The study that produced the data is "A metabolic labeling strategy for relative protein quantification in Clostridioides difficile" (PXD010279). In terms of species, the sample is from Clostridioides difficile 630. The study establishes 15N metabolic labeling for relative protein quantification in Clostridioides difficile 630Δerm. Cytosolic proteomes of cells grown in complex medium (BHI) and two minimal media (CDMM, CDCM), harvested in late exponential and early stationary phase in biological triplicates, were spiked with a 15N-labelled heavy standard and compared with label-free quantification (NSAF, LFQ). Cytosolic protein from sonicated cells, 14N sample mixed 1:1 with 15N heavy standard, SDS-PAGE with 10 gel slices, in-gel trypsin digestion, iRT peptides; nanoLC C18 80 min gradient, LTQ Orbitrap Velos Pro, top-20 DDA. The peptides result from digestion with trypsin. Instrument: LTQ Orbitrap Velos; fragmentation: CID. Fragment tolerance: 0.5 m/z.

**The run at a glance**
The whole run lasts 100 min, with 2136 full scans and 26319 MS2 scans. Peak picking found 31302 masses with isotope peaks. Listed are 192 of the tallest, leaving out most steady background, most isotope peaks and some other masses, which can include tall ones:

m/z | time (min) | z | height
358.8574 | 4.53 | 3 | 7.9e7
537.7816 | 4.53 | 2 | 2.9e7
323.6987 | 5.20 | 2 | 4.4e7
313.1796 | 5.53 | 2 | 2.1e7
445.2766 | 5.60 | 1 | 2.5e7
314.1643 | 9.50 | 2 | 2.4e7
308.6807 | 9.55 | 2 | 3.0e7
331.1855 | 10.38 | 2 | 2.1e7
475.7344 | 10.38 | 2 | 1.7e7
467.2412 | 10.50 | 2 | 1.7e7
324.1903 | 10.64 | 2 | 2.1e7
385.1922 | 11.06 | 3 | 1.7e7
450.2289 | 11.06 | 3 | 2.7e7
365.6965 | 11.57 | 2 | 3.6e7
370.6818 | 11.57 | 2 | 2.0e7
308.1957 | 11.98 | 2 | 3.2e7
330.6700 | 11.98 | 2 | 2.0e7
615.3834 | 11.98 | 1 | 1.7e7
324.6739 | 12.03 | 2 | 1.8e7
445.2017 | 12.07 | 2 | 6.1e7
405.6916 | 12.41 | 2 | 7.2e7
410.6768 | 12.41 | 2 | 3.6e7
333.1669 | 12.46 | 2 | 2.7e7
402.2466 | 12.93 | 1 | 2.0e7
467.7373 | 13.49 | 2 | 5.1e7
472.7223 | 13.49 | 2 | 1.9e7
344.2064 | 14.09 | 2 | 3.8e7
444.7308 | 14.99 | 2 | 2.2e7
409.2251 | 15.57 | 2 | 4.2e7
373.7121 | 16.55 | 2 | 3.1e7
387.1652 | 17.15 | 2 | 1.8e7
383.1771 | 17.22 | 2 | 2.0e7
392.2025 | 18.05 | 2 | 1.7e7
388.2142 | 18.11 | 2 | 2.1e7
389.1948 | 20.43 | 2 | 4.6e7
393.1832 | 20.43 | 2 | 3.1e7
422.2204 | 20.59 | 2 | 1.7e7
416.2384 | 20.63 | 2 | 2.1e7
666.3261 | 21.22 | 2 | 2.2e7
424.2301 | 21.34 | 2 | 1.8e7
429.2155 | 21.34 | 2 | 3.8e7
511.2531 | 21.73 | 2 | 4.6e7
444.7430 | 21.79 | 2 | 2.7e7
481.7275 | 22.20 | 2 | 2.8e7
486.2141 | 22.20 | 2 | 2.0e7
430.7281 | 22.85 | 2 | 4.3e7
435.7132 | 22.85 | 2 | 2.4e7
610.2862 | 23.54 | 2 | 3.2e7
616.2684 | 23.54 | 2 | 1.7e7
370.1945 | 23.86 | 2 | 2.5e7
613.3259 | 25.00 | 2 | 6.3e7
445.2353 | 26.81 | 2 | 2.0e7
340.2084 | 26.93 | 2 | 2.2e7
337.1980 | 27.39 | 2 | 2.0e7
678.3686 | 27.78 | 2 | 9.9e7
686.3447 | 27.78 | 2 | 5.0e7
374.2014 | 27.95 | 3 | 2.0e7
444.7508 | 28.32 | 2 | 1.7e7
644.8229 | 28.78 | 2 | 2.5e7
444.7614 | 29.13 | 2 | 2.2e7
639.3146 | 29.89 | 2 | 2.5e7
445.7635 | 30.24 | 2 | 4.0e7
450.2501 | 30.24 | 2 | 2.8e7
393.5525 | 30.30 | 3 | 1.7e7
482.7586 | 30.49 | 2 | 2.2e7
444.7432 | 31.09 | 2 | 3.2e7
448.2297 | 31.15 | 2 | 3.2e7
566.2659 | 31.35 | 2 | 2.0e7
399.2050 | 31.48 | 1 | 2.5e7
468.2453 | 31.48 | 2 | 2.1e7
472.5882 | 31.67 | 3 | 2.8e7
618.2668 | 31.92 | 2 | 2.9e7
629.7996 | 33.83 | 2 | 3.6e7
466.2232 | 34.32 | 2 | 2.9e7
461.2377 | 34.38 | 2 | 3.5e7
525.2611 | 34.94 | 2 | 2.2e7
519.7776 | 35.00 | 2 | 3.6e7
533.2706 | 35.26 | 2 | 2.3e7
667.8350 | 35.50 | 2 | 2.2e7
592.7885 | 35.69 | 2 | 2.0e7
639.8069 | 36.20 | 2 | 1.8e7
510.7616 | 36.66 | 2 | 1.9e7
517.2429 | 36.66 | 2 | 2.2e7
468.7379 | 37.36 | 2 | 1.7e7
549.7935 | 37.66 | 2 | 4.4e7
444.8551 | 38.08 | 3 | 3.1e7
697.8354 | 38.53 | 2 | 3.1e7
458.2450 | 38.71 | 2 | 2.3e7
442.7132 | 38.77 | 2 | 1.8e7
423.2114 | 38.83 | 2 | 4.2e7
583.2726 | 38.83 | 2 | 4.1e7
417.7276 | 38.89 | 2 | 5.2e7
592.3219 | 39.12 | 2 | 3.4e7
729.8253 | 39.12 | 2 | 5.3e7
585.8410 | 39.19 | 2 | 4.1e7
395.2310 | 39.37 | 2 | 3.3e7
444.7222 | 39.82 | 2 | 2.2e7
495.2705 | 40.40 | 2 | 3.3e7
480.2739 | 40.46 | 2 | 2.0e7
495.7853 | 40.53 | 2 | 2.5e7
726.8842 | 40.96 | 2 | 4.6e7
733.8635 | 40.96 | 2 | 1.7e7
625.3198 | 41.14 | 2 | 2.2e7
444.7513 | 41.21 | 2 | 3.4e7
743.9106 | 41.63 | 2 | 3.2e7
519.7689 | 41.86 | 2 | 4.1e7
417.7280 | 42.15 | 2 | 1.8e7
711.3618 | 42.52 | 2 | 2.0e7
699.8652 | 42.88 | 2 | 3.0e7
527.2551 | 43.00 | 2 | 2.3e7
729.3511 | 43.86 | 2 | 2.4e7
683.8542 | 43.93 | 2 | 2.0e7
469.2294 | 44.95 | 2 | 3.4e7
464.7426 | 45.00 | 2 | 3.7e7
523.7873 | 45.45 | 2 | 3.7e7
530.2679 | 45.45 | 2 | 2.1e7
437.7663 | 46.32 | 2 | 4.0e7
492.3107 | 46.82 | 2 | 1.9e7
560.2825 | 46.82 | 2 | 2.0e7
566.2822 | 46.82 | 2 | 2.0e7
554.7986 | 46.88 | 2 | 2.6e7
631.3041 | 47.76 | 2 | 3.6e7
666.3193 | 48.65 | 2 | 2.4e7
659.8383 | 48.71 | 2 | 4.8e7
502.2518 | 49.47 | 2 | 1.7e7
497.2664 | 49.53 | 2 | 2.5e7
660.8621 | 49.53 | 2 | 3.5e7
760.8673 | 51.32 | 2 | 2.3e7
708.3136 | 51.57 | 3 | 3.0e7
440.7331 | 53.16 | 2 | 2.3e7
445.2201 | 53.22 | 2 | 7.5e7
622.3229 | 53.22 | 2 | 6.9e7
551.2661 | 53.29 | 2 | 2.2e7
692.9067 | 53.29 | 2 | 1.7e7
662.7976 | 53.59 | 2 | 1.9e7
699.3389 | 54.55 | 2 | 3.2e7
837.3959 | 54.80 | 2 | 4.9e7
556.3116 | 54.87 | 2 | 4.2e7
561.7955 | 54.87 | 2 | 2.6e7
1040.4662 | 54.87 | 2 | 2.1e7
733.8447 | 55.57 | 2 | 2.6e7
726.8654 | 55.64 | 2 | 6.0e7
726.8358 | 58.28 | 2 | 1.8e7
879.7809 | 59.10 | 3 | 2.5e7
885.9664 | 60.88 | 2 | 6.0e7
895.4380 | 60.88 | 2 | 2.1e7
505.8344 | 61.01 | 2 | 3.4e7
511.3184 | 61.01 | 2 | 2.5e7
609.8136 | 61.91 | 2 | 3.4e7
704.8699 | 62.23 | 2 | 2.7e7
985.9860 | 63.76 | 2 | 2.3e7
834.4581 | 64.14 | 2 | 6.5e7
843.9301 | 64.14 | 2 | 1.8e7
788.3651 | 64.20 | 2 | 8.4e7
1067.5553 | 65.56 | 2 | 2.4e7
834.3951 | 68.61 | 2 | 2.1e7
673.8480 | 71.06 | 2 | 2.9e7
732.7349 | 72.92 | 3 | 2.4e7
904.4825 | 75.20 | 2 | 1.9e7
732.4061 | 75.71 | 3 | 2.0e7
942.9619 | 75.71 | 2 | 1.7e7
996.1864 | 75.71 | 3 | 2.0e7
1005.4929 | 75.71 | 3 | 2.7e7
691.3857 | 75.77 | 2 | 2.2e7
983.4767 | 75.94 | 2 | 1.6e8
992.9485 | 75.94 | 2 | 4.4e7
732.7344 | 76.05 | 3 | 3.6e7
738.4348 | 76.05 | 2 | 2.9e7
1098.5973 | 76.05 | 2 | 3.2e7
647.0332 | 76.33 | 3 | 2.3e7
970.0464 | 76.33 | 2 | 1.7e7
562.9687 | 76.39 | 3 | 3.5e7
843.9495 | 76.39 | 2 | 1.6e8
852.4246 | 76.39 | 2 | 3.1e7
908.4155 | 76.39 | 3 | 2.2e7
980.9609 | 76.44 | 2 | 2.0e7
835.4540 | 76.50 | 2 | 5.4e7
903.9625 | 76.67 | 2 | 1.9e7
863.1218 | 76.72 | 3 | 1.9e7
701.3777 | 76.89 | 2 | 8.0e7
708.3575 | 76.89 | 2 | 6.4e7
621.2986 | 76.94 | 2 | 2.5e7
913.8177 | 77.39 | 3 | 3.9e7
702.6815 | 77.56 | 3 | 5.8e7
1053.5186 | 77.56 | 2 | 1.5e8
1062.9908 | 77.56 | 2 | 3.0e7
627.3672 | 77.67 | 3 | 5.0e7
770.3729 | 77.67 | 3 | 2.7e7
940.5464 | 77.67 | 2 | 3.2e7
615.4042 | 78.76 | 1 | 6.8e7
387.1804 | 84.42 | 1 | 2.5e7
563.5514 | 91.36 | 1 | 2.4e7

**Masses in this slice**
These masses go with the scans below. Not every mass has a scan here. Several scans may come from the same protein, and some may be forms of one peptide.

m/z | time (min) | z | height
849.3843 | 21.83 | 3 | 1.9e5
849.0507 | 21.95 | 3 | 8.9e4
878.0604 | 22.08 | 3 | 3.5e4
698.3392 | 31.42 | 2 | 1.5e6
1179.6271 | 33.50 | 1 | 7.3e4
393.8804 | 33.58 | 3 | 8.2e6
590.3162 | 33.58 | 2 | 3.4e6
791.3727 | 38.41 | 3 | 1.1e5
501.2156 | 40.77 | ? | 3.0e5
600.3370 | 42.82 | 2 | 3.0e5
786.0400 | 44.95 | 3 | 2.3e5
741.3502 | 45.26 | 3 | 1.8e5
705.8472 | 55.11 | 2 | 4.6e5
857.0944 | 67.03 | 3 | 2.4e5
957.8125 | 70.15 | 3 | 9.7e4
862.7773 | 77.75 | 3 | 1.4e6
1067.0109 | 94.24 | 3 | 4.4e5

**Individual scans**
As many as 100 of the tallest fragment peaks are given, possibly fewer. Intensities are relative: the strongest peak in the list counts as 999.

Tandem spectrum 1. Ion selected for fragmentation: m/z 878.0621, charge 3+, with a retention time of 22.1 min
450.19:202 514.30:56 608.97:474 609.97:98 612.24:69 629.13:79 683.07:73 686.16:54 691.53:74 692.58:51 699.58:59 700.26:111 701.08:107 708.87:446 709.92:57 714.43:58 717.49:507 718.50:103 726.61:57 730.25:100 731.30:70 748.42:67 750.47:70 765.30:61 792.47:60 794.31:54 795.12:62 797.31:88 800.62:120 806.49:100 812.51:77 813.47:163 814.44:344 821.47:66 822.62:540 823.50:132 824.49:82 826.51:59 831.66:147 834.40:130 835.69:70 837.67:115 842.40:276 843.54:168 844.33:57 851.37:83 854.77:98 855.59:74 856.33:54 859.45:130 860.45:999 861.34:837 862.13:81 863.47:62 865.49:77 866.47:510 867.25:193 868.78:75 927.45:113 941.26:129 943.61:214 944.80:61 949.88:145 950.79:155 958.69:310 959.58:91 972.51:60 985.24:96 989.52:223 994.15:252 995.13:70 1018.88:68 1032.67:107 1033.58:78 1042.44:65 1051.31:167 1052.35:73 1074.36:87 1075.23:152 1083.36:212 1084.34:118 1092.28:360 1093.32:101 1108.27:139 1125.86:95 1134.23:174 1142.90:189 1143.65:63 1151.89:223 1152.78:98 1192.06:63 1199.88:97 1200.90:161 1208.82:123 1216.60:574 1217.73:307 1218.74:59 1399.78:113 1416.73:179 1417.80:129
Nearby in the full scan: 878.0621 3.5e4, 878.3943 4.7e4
Best match: DTNSNNTNKPSNEPSSNNPGLTDKS - 0.99
Marked peaks: [(450.19, "y4"), (717.49, "y7"), (831.66, "y8"), (1032.67, "y10"), (1216.60, "y12"), (608.97, "y12 2+"), (822.62, "y16 2+"), (943.61, "y18 2+"), (994.15, "y19 2+"), (1051.31, "y20 2+"), (1108.27, "y21 2+"), (1151.89, "y22 2+"), (1208.82, "y23 2+"), (989.52, "b9"), (1416.73, "b13"), (708.87, "b13 2+"), (958.69, "b18 2+"), (1092.28, "b21 2+"), (927.45, "y9-H2O"), (514.30, "b5-H2O"), (972.51, "b9-NH3"), (730.25, "y14 2+ or b7-NH3"), (813.47, "y8-H2O or y16-H2O 2+"), (1142.90, "b22 2+ or y22-H2O 2+"), (718.50, "y7 13C"), (1033.58, "y10 13C"), (1217.73, "y12 13C"), (1417.80, "b13 13C")]

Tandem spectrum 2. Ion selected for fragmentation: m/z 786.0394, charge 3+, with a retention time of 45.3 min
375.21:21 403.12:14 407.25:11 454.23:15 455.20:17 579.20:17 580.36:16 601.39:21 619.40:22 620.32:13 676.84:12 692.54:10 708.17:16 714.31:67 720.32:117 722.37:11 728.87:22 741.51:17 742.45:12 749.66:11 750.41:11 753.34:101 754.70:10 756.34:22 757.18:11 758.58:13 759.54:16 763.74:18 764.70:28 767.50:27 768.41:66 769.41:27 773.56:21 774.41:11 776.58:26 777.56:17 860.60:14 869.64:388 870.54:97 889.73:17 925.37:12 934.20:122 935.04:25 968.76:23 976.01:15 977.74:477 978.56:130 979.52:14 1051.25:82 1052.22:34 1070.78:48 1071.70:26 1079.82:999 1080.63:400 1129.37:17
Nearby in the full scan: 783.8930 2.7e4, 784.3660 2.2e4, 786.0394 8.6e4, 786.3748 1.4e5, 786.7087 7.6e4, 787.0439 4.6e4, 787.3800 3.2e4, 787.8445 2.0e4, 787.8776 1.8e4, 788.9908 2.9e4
Best match: VVGFSEPNSSSASKGETLGDTMR - 0.99
Marked peaks: [(869.64, "y17 2+"), (934.20, "y18 2+"), (977.74, "y19 2+"), (1051.25, "y20 2+"), (1079.82, "y21 2+"), (753.34, "y22 3+"), (619.40, "b6"), (601.39, "b6-H2O"), (773.56, "b16-H2O 2+"), (375.21, "a4"), (720.32, "y14 2+ or y21 3+")]

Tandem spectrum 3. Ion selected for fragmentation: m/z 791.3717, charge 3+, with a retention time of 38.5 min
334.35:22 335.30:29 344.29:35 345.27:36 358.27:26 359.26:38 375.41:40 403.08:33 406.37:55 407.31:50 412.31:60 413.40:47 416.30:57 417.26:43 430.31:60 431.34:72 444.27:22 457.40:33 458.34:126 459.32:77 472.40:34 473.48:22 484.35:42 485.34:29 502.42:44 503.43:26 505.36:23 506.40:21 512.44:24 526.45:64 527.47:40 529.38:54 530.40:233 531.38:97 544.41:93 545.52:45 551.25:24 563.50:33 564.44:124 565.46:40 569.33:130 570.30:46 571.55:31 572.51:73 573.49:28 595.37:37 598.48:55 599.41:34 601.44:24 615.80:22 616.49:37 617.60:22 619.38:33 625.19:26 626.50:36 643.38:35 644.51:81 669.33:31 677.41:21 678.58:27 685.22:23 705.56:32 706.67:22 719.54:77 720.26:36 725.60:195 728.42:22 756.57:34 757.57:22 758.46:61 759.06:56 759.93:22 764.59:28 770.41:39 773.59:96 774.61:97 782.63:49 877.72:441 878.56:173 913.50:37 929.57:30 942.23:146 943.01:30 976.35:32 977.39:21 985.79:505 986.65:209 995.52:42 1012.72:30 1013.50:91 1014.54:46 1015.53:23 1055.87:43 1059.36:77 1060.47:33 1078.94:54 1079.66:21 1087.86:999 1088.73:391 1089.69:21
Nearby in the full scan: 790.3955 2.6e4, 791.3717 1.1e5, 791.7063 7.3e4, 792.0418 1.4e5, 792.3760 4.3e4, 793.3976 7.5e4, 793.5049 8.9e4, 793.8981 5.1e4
Against scan 2, this peptide measures about 16.00 Da heavier. Shared peaks include scan 2's b6. Moved by the same mass, divided by the ion's charge: that scan's y17 2+ to 877.72, y18 2+ to 942.23, y19 2+ to 985.79, y21 2+ to 1087.86.
Best match: VVGFSEPNSSSASKGETLGDTM(+15.99)R - 0.90
Marked peaks: [(995.52, "y9"), (877.72, "y17 2+"), (942.23, "y18 2+"), (985.79, "y19 2+"), (1087.86, "y21 2+"), (725.60, "y21 3+"), (619.38, "b6"), (773.59, "b16-H2O 2+")]

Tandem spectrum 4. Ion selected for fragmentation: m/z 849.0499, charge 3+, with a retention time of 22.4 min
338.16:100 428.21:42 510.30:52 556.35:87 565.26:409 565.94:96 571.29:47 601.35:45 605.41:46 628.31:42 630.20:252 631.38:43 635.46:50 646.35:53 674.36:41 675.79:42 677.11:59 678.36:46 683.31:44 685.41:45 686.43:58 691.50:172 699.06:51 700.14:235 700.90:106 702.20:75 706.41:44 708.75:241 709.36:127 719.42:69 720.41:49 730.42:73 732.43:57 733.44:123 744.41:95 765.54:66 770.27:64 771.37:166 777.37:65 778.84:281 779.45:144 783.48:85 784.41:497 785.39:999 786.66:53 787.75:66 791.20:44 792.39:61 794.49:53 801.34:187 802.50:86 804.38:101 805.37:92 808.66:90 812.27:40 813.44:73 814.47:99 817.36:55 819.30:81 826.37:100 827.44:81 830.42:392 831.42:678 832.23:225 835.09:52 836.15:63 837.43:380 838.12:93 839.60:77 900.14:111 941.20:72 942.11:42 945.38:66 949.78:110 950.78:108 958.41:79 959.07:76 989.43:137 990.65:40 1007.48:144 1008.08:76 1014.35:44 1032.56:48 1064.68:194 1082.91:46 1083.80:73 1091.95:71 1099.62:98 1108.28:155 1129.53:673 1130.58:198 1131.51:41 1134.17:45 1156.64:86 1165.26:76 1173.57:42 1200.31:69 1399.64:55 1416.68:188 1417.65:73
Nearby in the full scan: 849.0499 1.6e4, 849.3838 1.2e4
Compared with scan 1, the neutral mass is about 87.04 Da lighter. The peaks in common include scan 1's b9, b13, b13 2+, b18 2+ and b21 2+. Moved by the same mass, divided by the ion's charge: scan 1's y8 to 744.41 (y7 here), y10 to 945.38 (y9 here), y12 to 1129.53 (y11 here), y12 2+ to 565.26 (y11 2+ here), y16 2+ to 778.84 (y15 2+ here).
Best match: DTNSNNTNKPSNEPSSNNPGLTDK - 0.98
Marked peaks: [(744.41, "y7"), (945.38, "y9"), (1032.56, "y10"), (1129.53, "y11"), (565.26, "y11 2+"), (778.84, "y15 2+"), (900.14, "y17 2+"), (1064.68, "y20 2+"), (1108.28, "y21 2+"), (1165.26, "y22 2+"), (646.35, "b6"), (989.43, "b9"), (1173.57, "b11"), (1416.68, "b13"), (708.75, "b13 2+"), (801.34, "b15 2+"), (958.41, "b18 2+"), (1091.95, "b21 2+"), (630.20, "y6 or y12 2+"), (1130.58, "y11 13C"), (1417.65, "b13 13C")]

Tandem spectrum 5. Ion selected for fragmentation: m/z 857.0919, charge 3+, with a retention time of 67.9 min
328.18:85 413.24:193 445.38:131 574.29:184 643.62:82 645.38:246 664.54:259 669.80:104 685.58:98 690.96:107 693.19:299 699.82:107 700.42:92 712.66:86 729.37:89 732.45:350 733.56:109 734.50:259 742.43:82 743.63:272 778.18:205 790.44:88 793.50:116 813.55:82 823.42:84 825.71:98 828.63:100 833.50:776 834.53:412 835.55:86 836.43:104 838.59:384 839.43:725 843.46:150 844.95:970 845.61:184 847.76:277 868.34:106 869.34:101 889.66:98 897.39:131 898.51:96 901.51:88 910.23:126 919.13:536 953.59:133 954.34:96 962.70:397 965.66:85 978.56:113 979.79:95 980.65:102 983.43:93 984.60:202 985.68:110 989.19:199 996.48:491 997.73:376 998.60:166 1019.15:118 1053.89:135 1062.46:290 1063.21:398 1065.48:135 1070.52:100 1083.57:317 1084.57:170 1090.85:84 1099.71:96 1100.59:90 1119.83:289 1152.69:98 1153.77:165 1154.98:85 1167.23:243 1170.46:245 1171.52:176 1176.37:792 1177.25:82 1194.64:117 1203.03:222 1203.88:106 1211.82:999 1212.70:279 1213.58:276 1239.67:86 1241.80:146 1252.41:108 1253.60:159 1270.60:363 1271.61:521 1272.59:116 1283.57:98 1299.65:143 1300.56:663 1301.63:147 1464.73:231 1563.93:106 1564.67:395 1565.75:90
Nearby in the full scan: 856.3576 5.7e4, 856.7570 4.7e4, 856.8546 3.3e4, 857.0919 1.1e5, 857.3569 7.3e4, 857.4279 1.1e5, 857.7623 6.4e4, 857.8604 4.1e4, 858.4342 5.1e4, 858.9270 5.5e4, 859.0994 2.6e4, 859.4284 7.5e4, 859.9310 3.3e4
Best match: no peptide assigned

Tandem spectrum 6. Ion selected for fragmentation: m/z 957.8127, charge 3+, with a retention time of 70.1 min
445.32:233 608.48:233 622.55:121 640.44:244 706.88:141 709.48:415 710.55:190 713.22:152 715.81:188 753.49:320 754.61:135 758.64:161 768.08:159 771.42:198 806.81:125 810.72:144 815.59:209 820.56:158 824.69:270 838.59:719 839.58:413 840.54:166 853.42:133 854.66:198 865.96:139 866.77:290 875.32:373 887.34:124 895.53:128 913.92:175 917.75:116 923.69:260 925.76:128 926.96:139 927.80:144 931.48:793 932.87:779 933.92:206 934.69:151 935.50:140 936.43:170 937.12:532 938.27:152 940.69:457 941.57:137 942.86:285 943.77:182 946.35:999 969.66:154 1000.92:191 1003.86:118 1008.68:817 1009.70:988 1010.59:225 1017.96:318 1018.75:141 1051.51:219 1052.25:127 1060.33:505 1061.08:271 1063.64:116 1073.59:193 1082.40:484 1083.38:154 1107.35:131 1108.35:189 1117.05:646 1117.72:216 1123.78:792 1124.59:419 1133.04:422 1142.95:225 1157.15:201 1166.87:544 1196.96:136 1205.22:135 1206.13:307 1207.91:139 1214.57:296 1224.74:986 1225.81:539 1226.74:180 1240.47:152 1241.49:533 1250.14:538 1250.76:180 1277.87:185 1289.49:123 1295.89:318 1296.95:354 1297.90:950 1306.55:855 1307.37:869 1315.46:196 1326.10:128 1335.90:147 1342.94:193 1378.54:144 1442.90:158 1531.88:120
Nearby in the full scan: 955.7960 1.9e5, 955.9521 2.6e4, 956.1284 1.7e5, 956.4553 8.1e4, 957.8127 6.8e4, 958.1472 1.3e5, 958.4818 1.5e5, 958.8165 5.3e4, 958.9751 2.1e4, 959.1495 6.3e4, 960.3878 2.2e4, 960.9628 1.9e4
Best match: DKSPIVLTDGNTTSFATDGLETYAIGGK - 0.99
Marked peaks: [(445.32, "y5"), (608.48, "y6"), (709.48, "y7"), (838.59, "y8"), (1008.68, "y10"), (1123.78, "y11"), (1224.74, "y12"), (1295.89, "y13"), (1442.90, "y14"), (1009.70, "y20 2+"), (1060.33, "y21 2+"), (640.44, "b6"), (753.49, "b7"), (854.66, "b8"), (969.66, "b9"), (824.69, "b16 2+"), (875.32, "b17 2+"), (932.87, "b18 2+"), (1017.96, "b20 2+"), (1082.40, "b21 2+"), (1133.04, "b22 2+"), (1306.55, "b25 2+"), (820.56, "y8-H2O"), (1205.22, "b23-H2O 2+"), (923.69, "y18 2+ or b18-H2O 2+"), (710.55, "y7 13C"), (754.61, "b7 13C"), (839.58, "y8 13C"), (1124.59, "y11 13C"), (1225.81, "y12 13C")]

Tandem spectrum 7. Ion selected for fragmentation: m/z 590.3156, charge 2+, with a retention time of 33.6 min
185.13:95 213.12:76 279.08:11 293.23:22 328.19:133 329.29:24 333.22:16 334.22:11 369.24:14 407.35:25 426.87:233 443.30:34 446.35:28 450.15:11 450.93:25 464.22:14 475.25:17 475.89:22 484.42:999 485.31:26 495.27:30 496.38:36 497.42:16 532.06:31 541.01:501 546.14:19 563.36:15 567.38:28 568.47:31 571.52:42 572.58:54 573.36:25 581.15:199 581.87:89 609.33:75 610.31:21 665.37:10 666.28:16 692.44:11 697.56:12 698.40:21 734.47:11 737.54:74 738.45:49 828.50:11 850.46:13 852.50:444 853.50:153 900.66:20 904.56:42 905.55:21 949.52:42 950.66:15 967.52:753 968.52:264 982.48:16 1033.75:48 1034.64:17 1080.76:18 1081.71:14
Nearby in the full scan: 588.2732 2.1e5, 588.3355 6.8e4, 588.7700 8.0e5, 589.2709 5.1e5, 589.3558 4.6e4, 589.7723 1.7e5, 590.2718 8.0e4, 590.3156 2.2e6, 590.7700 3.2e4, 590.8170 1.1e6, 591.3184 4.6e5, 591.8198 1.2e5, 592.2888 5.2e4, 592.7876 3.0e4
Best match: VIDDVEKYAK - 0.95
Marked peaks: [(737.54, "y6"), (852.50, "y7"), (426.87, "y7 2+"), (967.52, "y8"), (484.42, "y8 2+"), (541.01, "y9 2+"), (213.12, "b2"), (328.19, "b3"), (443.30, "b4"), (949.52, "y8-H2O"), (185.13, "a2"), (581.15, "parent-H2O 2+"), (853.50, "y7 13C"), (950.66, "y8-H2O 13C"), (968.52, "y8 13C")]

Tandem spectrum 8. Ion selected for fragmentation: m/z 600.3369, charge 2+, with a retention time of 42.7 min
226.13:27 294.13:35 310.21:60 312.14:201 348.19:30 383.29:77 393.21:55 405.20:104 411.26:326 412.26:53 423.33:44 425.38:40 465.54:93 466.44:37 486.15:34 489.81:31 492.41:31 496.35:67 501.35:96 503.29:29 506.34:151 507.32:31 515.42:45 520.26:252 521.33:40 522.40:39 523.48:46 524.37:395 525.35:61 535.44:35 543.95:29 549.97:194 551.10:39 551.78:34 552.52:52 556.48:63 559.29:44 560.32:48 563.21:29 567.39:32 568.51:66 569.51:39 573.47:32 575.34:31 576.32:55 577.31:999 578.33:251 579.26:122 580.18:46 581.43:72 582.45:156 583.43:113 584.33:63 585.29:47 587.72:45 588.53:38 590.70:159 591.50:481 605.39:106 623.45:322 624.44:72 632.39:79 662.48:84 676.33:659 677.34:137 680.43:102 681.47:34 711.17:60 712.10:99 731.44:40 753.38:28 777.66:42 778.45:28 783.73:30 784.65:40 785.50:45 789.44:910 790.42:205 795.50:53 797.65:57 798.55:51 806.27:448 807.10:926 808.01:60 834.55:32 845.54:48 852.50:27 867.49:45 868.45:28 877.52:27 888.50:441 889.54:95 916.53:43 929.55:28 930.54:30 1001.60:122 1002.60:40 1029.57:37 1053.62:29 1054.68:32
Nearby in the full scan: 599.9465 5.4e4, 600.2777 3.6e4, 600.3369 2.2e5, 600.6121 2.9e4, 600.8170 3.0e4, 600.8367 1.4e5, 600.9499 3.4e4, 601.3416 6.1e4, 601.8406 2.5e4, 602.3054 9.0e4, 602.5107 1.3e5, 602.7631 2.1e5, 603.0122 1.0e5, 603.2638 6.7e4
Best match: TPIVLVGN(+0.98)GSNK - 0.99
Marked peaks: [(348.19, "y3"), (405.20, "y4"), (520.26, "y5"), (577.31, "y6"), (676.33, "y7"), (789.44, "y8"), (888.50, "y9"), (1001.60, "y10"), (501.35, "y10 2+"), (549.97, "y11 2+"), (312.14, "b3"), (411.26, "b4"), (524.37, "b5"), (623.45, "b6"), (680.43, "b7"), (795.50, "b8"), (852.50, "b9"), (1053.62, "b11"), (559.29, "y6-H2O"), (294.13, "b3-H2O"), (393.21, "b4-H2O"), (506.34, "b5-H2O"), (605.39, "b6-H2O"), (662.48, "b7-H2O"), (834.55, "b9-H2O"), (383.29, "a4"), (496.35, "a5"), (591.50, "parent-H2O 2+"), (412.26, "b4 13C"), (507.32, "b5-H2O 13C"), (521.33, "y5 13C"), (525.35, "b5 13C"), (578.33, "y6 13C"), (624.44, "b6 13C"), (677.34, "y7 13C"), (681.47, "b7 13C"), (790.42, "y8 13C"), (889.54, "y9 13C"), (1002.60, "y10 13C")]

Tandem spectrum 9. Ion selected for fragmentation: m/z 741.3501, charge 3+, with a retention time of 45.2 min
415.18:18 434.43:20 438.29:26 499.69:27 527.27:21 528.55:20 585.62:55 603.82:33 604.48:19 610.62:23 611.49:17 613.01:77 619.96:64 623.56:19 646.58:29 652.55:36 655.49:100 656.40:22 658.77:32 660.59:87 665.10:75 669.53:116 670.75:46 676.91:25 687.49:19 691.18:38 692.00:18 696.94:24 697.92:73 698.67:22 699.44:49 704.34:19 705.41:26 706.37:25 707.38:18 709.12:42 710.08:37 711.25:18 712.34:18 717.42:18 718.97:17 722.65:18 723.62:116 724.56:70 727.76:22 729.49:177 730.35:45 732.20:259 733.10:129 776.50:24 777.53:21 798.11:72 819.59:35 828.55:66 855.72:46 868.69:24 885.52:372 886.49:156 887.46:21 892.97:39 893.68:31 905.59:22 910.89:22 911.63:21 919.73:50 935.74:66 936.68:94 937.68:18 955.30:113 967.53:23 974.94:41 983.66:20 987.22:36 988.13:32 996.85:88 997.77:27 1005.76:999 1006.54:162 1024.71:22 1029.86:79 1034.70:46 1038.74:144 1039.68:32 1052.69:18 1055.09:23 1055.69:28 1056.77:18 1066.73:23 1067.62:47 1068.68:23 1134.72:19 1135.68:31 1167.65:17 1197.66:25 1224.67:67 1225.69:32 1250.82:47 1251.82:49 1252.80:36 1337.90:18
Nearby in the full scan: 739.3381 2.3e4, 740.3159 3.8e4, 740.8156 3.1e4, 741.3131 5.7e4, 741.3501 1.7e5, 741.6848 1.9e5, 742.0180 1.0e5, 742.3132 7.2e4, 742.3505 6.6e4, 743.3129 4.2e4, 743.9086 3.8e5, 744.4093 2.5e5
Best match: LVTAQDTHGEDGIGENFYQK - 0.99
Marked peaks: [(438.29, "y3"), (699.44, "y5"), (828.55, "y6"), (885.52, "y7"), (1055.69, "y9"), (798.11, "y14 2+"), (955.30, "y17 2+"), (1005.76, "y18 2+"), (1055.09, "y19 2+"), (729.49, "b7"), (1167.65, "b11"), (1224.67, "b12"), (669.53, "b13 2+"), (1038.74, "b19 2+"), (905.59, "b9-H2O"), (660.59, "b13-H2O 2+"), (996.85, "y18-H2O 2+ or y18-NH3 2+"), (730.35, "b7 13C"), (886.49, "y7 13C"), (1056.77, "y9 13C"), (1225.69, "b12 13C")]

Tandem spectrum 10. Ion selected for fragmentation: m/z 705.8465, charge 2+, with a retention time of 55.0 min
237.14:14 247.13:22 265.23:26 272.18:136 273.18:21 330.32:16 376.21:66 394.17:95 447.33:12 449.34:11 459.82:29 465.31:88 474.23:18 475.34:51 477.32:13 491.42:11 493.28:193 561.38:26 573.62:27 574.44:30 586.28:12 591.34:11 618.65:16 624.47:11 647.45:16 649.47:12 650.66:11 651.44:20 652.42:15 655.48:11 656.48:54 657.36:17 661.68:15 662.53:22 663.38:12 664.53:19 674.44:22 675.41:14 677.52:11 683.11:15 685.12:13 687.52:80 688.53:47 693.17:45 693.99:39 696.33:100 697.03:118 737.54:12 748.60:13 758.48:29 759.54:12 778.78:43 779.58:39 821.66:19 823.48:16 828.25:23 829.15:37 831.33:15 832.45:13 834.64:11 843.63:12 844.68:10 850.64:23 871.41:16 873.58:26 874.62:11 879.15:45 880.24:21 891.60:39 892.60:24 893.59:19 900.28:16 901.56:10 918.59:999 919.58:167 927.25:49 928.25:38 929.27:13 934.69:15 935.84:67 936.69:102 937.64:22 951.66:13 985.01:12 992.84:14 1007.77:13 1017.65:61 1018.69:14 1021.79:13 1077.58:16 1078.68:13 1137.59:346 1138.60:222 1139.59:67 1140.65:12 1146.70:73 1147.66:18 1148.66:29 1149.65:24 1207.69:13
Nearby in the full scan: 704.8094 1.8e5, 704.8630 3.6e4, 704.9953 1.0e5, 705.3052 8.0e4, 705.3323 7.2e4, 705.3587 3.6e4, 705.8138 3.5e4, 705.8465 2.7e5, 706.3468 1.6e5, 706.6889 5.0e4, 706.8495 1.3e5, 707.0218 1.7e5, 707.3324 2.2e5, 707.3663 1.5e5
Best match: YTEVPFINAGDGK - 0.99
Marked peaks: [(561.38, "y6"), (674.44, "y7"), (918.59, "y9"), (459.82, "y9 2+"), (1146.70, "y11"), (265.23, "b2"), (394.17, "b3"), (493.28, "b4"), (850.64, "b7"), (272.18, "y6-H2O 2+"), (656.48, "y7-H2O"), (247.13, "b2-H2O"), (475.34, "b4-H2O"), (465.31, "a4"), (697.03, "parent-H2O 2+"), (919.58, "y9 13C"), (1147.66, "y11 13C")]

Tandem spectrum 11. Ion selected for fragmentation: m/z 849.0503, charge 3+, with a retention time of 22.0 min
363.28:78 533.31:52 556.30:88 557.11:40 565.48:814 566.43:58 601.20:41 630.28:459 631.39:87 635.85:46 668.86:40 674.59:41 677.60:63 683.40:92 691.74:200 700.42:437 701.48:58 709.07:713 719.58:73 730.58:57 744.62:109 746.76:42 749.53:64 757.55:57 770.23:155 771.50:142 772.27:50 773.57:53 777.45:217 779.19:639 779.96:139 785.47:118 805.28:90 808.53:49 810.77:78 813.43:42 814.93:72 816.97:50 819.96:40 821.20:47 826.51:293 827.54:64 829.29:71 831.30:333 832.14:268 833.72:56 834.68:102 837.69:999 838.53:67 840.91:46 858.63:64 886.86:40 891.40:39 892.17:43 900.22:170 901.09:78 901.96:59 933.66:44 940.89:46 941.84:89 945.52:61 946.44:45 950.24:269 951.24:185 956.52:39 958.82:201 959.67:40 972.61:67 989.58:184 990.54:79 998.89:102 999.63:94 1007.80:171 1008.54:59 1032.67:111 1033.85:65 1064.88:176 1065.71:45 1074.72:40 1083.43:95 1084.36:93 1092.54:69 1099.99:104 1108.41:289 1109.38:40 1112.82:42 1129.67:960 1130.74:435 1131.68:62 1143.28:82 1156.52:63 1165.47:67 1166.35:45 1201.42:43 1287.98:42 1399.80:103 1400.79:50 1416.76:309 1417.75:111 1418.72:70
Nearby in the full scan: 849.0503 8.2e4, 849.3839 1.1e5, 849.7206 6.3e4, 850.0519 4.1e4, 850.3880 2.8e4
The same precursor as scan 4 and at about the same time. Shared peaks include scan 4's y9, y10, y11, y11 2+, y15 2+, y17 2+, y20 2+ and y21 2+.
Best match: DTNSNNTNKPSNEPSSNNPGLTDK - 0.99
Marked peaks: [(363.28, "y3"), (533.31, "y5"), (744.62, "y7"), (858.63, "y8"), (945.52, "y9"), (1032.67, "y10"), (1129.67, "y11"), (565.48, "y11 2+"), (779.19, "y15 2+"), (900.22, "y17 2+"), (1007.80, "y19 2+"), (1064.88, "y20 2+"), (1108.41, "y21 2+"), (777.45, "y22 3+"), (989.58, "b9"), (1416.76, "b13"), (709.07, "b13 2+"), (757.55, "b14 2+"), (958.82, "b18 2+"), (630.28, "y6 or y12 2+"), (1083.43, "b21-H2O 2+ or b21-NH3 2+"), (946.44, "y9 13C"), (990.54, "b9 13C"), (1033.85, "y10 13C"), (1130.74, "y11 13C"), (1417.75, "b13 13C")]

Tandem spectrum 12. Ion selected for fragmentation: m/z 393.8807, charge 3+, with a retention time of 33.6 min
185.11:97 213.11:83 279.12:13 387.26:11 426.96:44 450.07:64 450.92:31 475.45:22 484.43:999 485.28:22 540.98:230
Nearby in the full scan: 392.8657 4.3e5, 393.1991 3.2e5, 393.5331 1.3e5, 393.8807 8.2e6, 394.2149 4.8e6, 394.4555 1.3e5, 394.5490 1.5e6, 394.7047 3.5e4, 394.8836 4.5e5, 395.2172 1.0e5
The same neutral mass as scan 7, at another charge and at about the same time. Shared peaks include scan 7's b2, y7 2+, y8 2+ and y9 2+.
Best match: VIDDVEKYAK - 0.90
Marked peaks: [(426.96, "y7 2+"), (484.43, "y8 2+"), (540.98, "y9 2+"), (213.11, "b2"), (475.45, "y8-H2O 2+"), (185.11, "a2")]

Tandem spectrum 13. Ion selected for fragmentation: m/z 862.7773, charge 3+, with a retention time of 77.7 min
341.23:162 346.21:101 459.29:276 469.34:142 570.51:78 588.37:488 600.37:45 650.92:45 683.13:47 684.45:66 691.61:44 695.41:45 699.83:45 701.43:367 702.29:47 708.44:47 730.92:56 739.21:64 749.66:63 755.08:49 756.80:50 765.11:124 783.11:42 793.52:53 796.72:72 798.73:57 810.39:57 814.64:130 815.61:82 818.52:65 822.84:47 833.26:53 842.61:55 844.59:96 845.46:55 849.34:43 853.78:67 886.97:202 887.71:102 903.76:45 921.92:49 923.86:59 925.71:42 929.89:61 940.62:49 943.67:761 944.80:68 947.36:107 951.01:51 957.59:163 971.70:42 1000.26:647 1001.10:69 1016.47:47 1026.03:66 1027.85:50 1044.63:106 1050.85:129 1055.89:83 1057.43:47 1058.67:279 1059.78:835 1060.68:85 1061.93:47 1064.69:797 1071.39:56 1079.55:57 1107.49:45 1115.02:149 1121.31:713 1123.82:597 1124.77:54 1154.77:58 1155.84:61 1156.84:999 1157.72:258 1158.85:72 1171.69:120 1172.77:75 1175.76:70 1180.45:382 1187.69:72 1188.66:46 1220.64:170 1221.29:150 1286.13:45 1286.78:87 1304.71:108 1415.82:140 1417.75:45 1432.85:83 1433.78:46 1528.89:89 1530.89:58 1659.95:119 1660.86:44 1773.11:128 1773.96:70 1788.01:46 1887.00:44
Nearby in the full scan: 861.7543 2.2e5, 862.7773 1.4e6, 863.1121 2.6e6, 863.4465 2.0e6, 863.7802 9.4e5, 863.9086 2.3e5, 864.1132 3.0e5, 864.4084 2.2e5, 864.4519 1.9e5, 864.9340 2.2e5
Best match: NLIQPEDFSIEEIDEILELAQK - 0.99
Marked peaks: [(346.21, "y3"), (459.29, "y4"), (588.37, "y5"), (701.43, "y6"), (814.64, "y7"), (943.67, "y8"), (1058.67, "y9"), (1171.69, "y10"), (650.92, "y11 2+"), (1059.78, "y18 2+"), (1123.82, "y19 2+"), (1180.45, "y20 2+"), (341.23, "b3"), (469.34, "b4"), (695.41, "b6"), (810.39, "b7"), (957.59, "b8"), (1044.63, "b9"), (1286.78, "b11"), (1415.82, "b12"), (708.44, "b12 2+"), (1528.89, "b13"), (765.11, "b13 2+"), (886.97, "b15 2+"), (1000.26, "b17 2+"), (1064.69, "b18 2+"), (1121.31, "b19 2+"), (1156.84, "b20 2+"), (1220.64, "b21 2+"), (570.51, "y5-H2O"), (684.45, "y6-NH3"), (925.71, "y8-H2O"), (1154.77, "y10-NH3"), (1050.85, "y18-H2O 2+"), (793.52, "b7-NH3"), (940.62, "b8-NH3"), (1055.89, "b18-H2O 2+"), (702.29, "y6 13C"), (944.80, "y8 13C"), (1172.77, "y10 13C")]

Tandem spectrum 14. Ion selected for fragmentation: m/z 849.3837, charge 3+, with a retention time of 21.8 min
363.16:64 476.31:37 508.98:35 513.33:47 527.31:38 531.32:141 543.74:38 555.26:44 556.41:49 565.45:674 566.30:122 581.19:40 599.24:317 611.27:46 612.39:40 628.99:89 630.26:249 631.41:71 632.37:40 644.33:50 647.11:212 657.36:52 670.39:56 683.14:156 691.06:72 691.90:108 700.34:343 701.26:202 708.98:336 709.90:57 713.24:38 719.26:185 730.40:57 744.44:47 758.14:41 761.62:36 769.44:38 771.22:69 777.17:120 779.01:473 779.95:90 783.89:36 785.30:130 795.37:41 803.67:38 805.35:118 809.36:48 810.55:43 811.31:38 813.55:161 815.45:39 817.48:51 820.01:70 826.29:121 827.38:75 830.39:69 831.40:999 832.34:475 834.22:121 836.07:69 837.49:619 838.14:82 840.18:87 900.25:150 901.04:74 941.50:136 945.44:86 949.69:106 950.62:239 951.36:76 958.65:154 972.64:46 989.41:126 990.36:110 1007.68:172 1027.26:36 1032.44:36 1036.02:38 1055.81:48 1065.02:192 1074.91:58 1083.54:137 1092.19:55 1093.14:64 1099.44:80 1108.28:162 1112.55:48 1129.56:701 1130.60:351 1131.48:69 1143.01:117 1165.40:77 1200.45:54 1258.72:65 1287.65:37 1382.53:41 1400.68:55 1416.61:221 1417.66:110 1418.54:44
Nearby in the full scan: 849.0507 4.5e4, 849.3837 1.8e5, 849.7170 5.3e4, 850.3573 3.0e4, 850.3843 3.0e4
Best match: DTNSNN(+0.98)TNKPSNEPSSNNPGLTDK - 0.25; DTNSNNTNKPSNEPSSNNPGLTDK isolated at M+1 - 0.25; DTNSN(+0.98)NTNKPSNEPSSNNPGLTDK - 0.20; DTNSNNTN(+0.98)KPSNEPSSNNPGLTDK - 0.10
Marked peaks, assuming the first: [(363.16, "y3"), (476.31, "y4"), (630.26, "y6"), (744.44, "y7"), (945.44, "y9"), (1032.44, "y10"), (1129.56, "y11"), (565.45, "y11 2+"), (779.01, "y15 2+"), (900.25, "y17 2+"), (950.62, "y18 2+"), (1065.02, "y20 2+"), (1108.28, "y21 2+"), (647.11, "b6"), (708.98, "b13 2+"), (958.65, "b18 2+"), (1036.02, "b20 2+"), (1143.01, "b22 2+"), (1200.45, "b23 2+"), (941.50, "y18-H2O 2+"), (1099.44, "y21-H2O 2+"), (700.34, "b13-H2O 2+"), (1083.54, "b21-H2O 2+"), (1007.68, "b19 2+ or y19 2+"), (631.41, "y6 13C"), (1130.60, "y11 13C")]

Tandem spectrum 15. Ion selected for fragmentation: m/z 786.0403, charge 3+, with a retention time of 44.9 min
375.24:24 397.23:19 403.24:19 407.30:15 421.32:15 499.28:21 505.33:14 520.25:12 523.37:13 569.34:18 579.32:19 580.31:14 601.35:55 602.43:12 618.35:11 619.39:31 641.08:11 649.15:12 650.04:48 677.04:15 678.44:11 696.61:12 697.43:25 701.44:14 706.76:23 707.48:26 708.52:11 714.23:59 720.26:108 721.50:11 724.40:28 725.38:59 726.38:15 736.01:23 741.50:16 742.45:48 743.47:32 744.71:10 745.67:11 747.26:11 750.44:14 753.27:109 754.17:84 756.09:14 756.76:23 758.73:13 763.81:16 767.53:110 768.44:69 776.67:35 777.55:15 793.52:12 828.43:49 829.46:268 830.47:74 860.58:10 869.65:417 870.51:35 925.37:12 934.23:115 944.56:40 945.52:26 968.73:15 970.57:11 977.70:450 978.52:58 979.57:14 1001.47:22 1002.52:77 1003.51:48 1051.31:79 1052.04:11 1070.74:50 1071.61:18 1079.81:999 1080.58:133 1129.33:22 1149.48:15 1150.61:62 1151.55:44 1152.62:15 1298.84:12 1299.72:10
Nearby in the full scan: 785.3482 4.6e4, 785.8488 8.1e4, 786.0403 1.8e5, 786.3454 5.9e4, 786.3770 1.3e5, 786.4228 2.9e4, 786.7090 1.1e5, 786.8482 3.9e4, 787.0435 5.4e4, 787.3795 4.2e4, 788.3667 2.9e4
The same precursor as scan 2 and at about the same time. Shared peaks include scan 2's b6, y17 2+, y18 2+, y19 2+, y20 2+, y21 2+ and y22 3+.
Best match: VVGFSEPNSSSASKGETLGDTMR - 0.99
Marked peaks: [(869.65, "y17 2+"), (934.23, "y18 2+"), (977.70, "y19 2+"), (1051.31, "y20 2+"), (1079.81, "y21 2+"), (1129.33, "y22 2+"), (753.27, "y22 3+"), (619.39, "b6"), (601.35, "b6-H2O"), (375.24, "a4"), (720.26, "y14 2+ or y21 3+"), (602.43, "b6-H2O 13C")]

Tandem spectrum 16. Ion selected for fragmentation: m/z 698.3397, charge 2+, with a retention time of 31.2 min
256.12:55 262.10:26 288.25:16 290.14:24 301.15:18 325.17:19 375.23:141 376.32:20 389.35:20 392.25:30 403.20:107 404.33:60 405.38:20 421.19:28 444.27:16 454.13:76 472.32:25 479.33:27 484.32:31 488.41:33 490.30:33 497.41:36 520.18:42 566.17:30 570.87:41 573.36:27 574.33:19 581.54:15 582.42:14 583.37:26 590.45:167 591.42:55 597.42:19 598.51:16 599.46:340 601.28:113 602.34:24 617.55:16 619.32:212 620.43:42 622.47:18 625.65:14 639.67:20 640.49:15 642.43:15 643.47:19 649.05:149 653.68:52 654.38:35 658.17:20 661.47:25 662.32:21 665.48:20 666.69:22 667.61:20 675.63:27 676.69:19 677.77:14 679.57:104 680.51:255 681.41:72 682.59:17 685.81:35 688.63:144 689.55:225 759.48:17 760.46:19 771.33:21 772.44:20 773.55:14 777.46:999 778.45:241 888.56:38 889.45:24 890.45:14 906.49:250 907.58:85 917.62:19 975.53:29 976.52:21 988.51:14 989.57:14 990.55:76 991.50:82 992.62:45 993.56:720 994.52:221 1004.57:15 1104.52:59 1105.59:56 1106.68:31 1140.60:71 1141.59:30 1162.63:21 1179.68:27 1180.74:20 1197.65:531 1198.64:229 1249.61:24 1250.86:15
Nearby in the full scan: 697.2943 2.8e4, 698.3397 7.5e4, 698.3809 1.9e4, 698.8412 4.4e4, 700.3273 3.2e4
Against scan 2, the neutral mass is about 960.43 Da lighter. The peaks in common include that scan's b6. Moved by the same mass, divided by the ion's charge: scan 2's y19 2+ to 497.41 (y10 2+ here), y20 2+ to 570.87 (y11 2+ here), y21 2+ to 599.46 (y12 2+ here).
Best match: VVGFSEPNSSSASK - 0.99
Marked peaks: [(392.25, "y4"), (479.33, "y5"), (680.51, "y7"), (777.46, "y8"), (906.49, "y9"), (993.56, "y10"), (497.41, "y10 2+"), (1140.60, "y11"), (570.87, "y11 2+"), (1197.65, "y12"), (599.46, "y12 2+"), (649.05, "y13 2+"), (403.20, "b4"), (490.30, "b5"), (619.32, "b6"), (1004.57, "b10"), (1162.63, "b12"), (1249.61, "b13"), (888.56, "y9-H2O"), (975.53, "y10-H2O"), (1179.68, "y12-H2O"), (590.45, "y12-H2O 2+"), (472.32, "b5-H2O"), (601.28, "b6-H2O"), (375.23, "y4-NH3 or a4"), (689.55, "parent-H2O 2+"), (620.43, "b6 13C"), (681.41, "y7 13C"), (778.45, "y8 13C"), (907.58, "y9 13C"), (994.52, "y10 13C"), (1141.59, "y11 13C"), (1180.74, "y12-H2O 13C"), (1198.64, "y12 13C")]

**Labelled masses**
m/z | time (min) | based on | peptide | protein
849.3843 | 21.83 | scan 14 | DTNSNN(+0.98)TNKPSNEPSSNNPGLTDK (only a guess) | cwp27, if the peptide is right
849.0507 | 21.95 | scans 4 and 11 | DTNSNNTNKPSNEPSSNNPGLTDK | cwp27
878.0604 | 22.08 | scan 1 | DTNSNNTNKPSNEPSSNNPGLTDKS | cwp27
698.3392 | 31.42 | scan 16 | VVGFSEPNSSSASK | pyrB
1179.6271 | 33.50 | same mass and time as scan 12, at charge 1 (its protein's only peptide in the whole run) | VIDDVEKYAK | Glycoside hydrolase, family 4 (Q182J3) (rests on one peptide)
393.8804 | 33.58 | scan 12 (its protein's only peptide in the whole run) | VIDDVEKYAK | Glycoside hydrolase, family 4 (Q182J3) (rests on one peptide)
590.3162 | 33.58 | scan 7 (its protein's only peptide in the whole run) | VIDDVEKYAK | Glycoside hydrolase, family 4 (Q182J3) (rests on one peptide)
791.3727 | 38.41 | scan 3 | VVGFSEPNSSSASKGETLGDTM(+15.99)R | pyrB
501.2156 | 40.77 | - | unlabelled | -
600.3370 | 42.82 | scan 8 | TPIVLVGN(+0.98)GSNK | cwp27
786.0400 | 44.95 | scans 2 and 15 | VVGFSEPNSSSASKGETLGDTMR | pyrB
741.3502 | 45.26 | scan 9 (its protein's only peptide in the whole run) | LVTAQDTHGEDGIGENFYQK | iunH (rests on one peptide)
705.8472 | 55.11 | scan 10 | YTEVPFINAGDGK | pyrB
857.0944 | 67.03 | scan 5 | unlabelled | -
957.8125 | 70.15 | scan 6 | DKSPIVLTDGNTTSFATDGLETYAIGGK | cwp27
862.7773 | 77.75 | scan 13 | NLIQPEDFSIEEIDEILELAQK | pyrB
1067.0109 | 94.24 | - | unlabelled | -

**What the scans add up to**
- Scans 1, 4, 6, 8 and 11: 4 peptides of Cell wall binding protein cwp27 (cwp27, Q188M7). These scans cover residues 176-203, 263-274 and 314-338 of its 386 residues. Scan 14 may belong here too.
- Scans 2, 3, 10, 13, 15 and 16: 4 peptides of Aspartate carbamoyltransferase catalytic subunit (pyrB, Q18CS8). These scans cover residues 6-27, 70-92 and 117-129 of its 306 residues.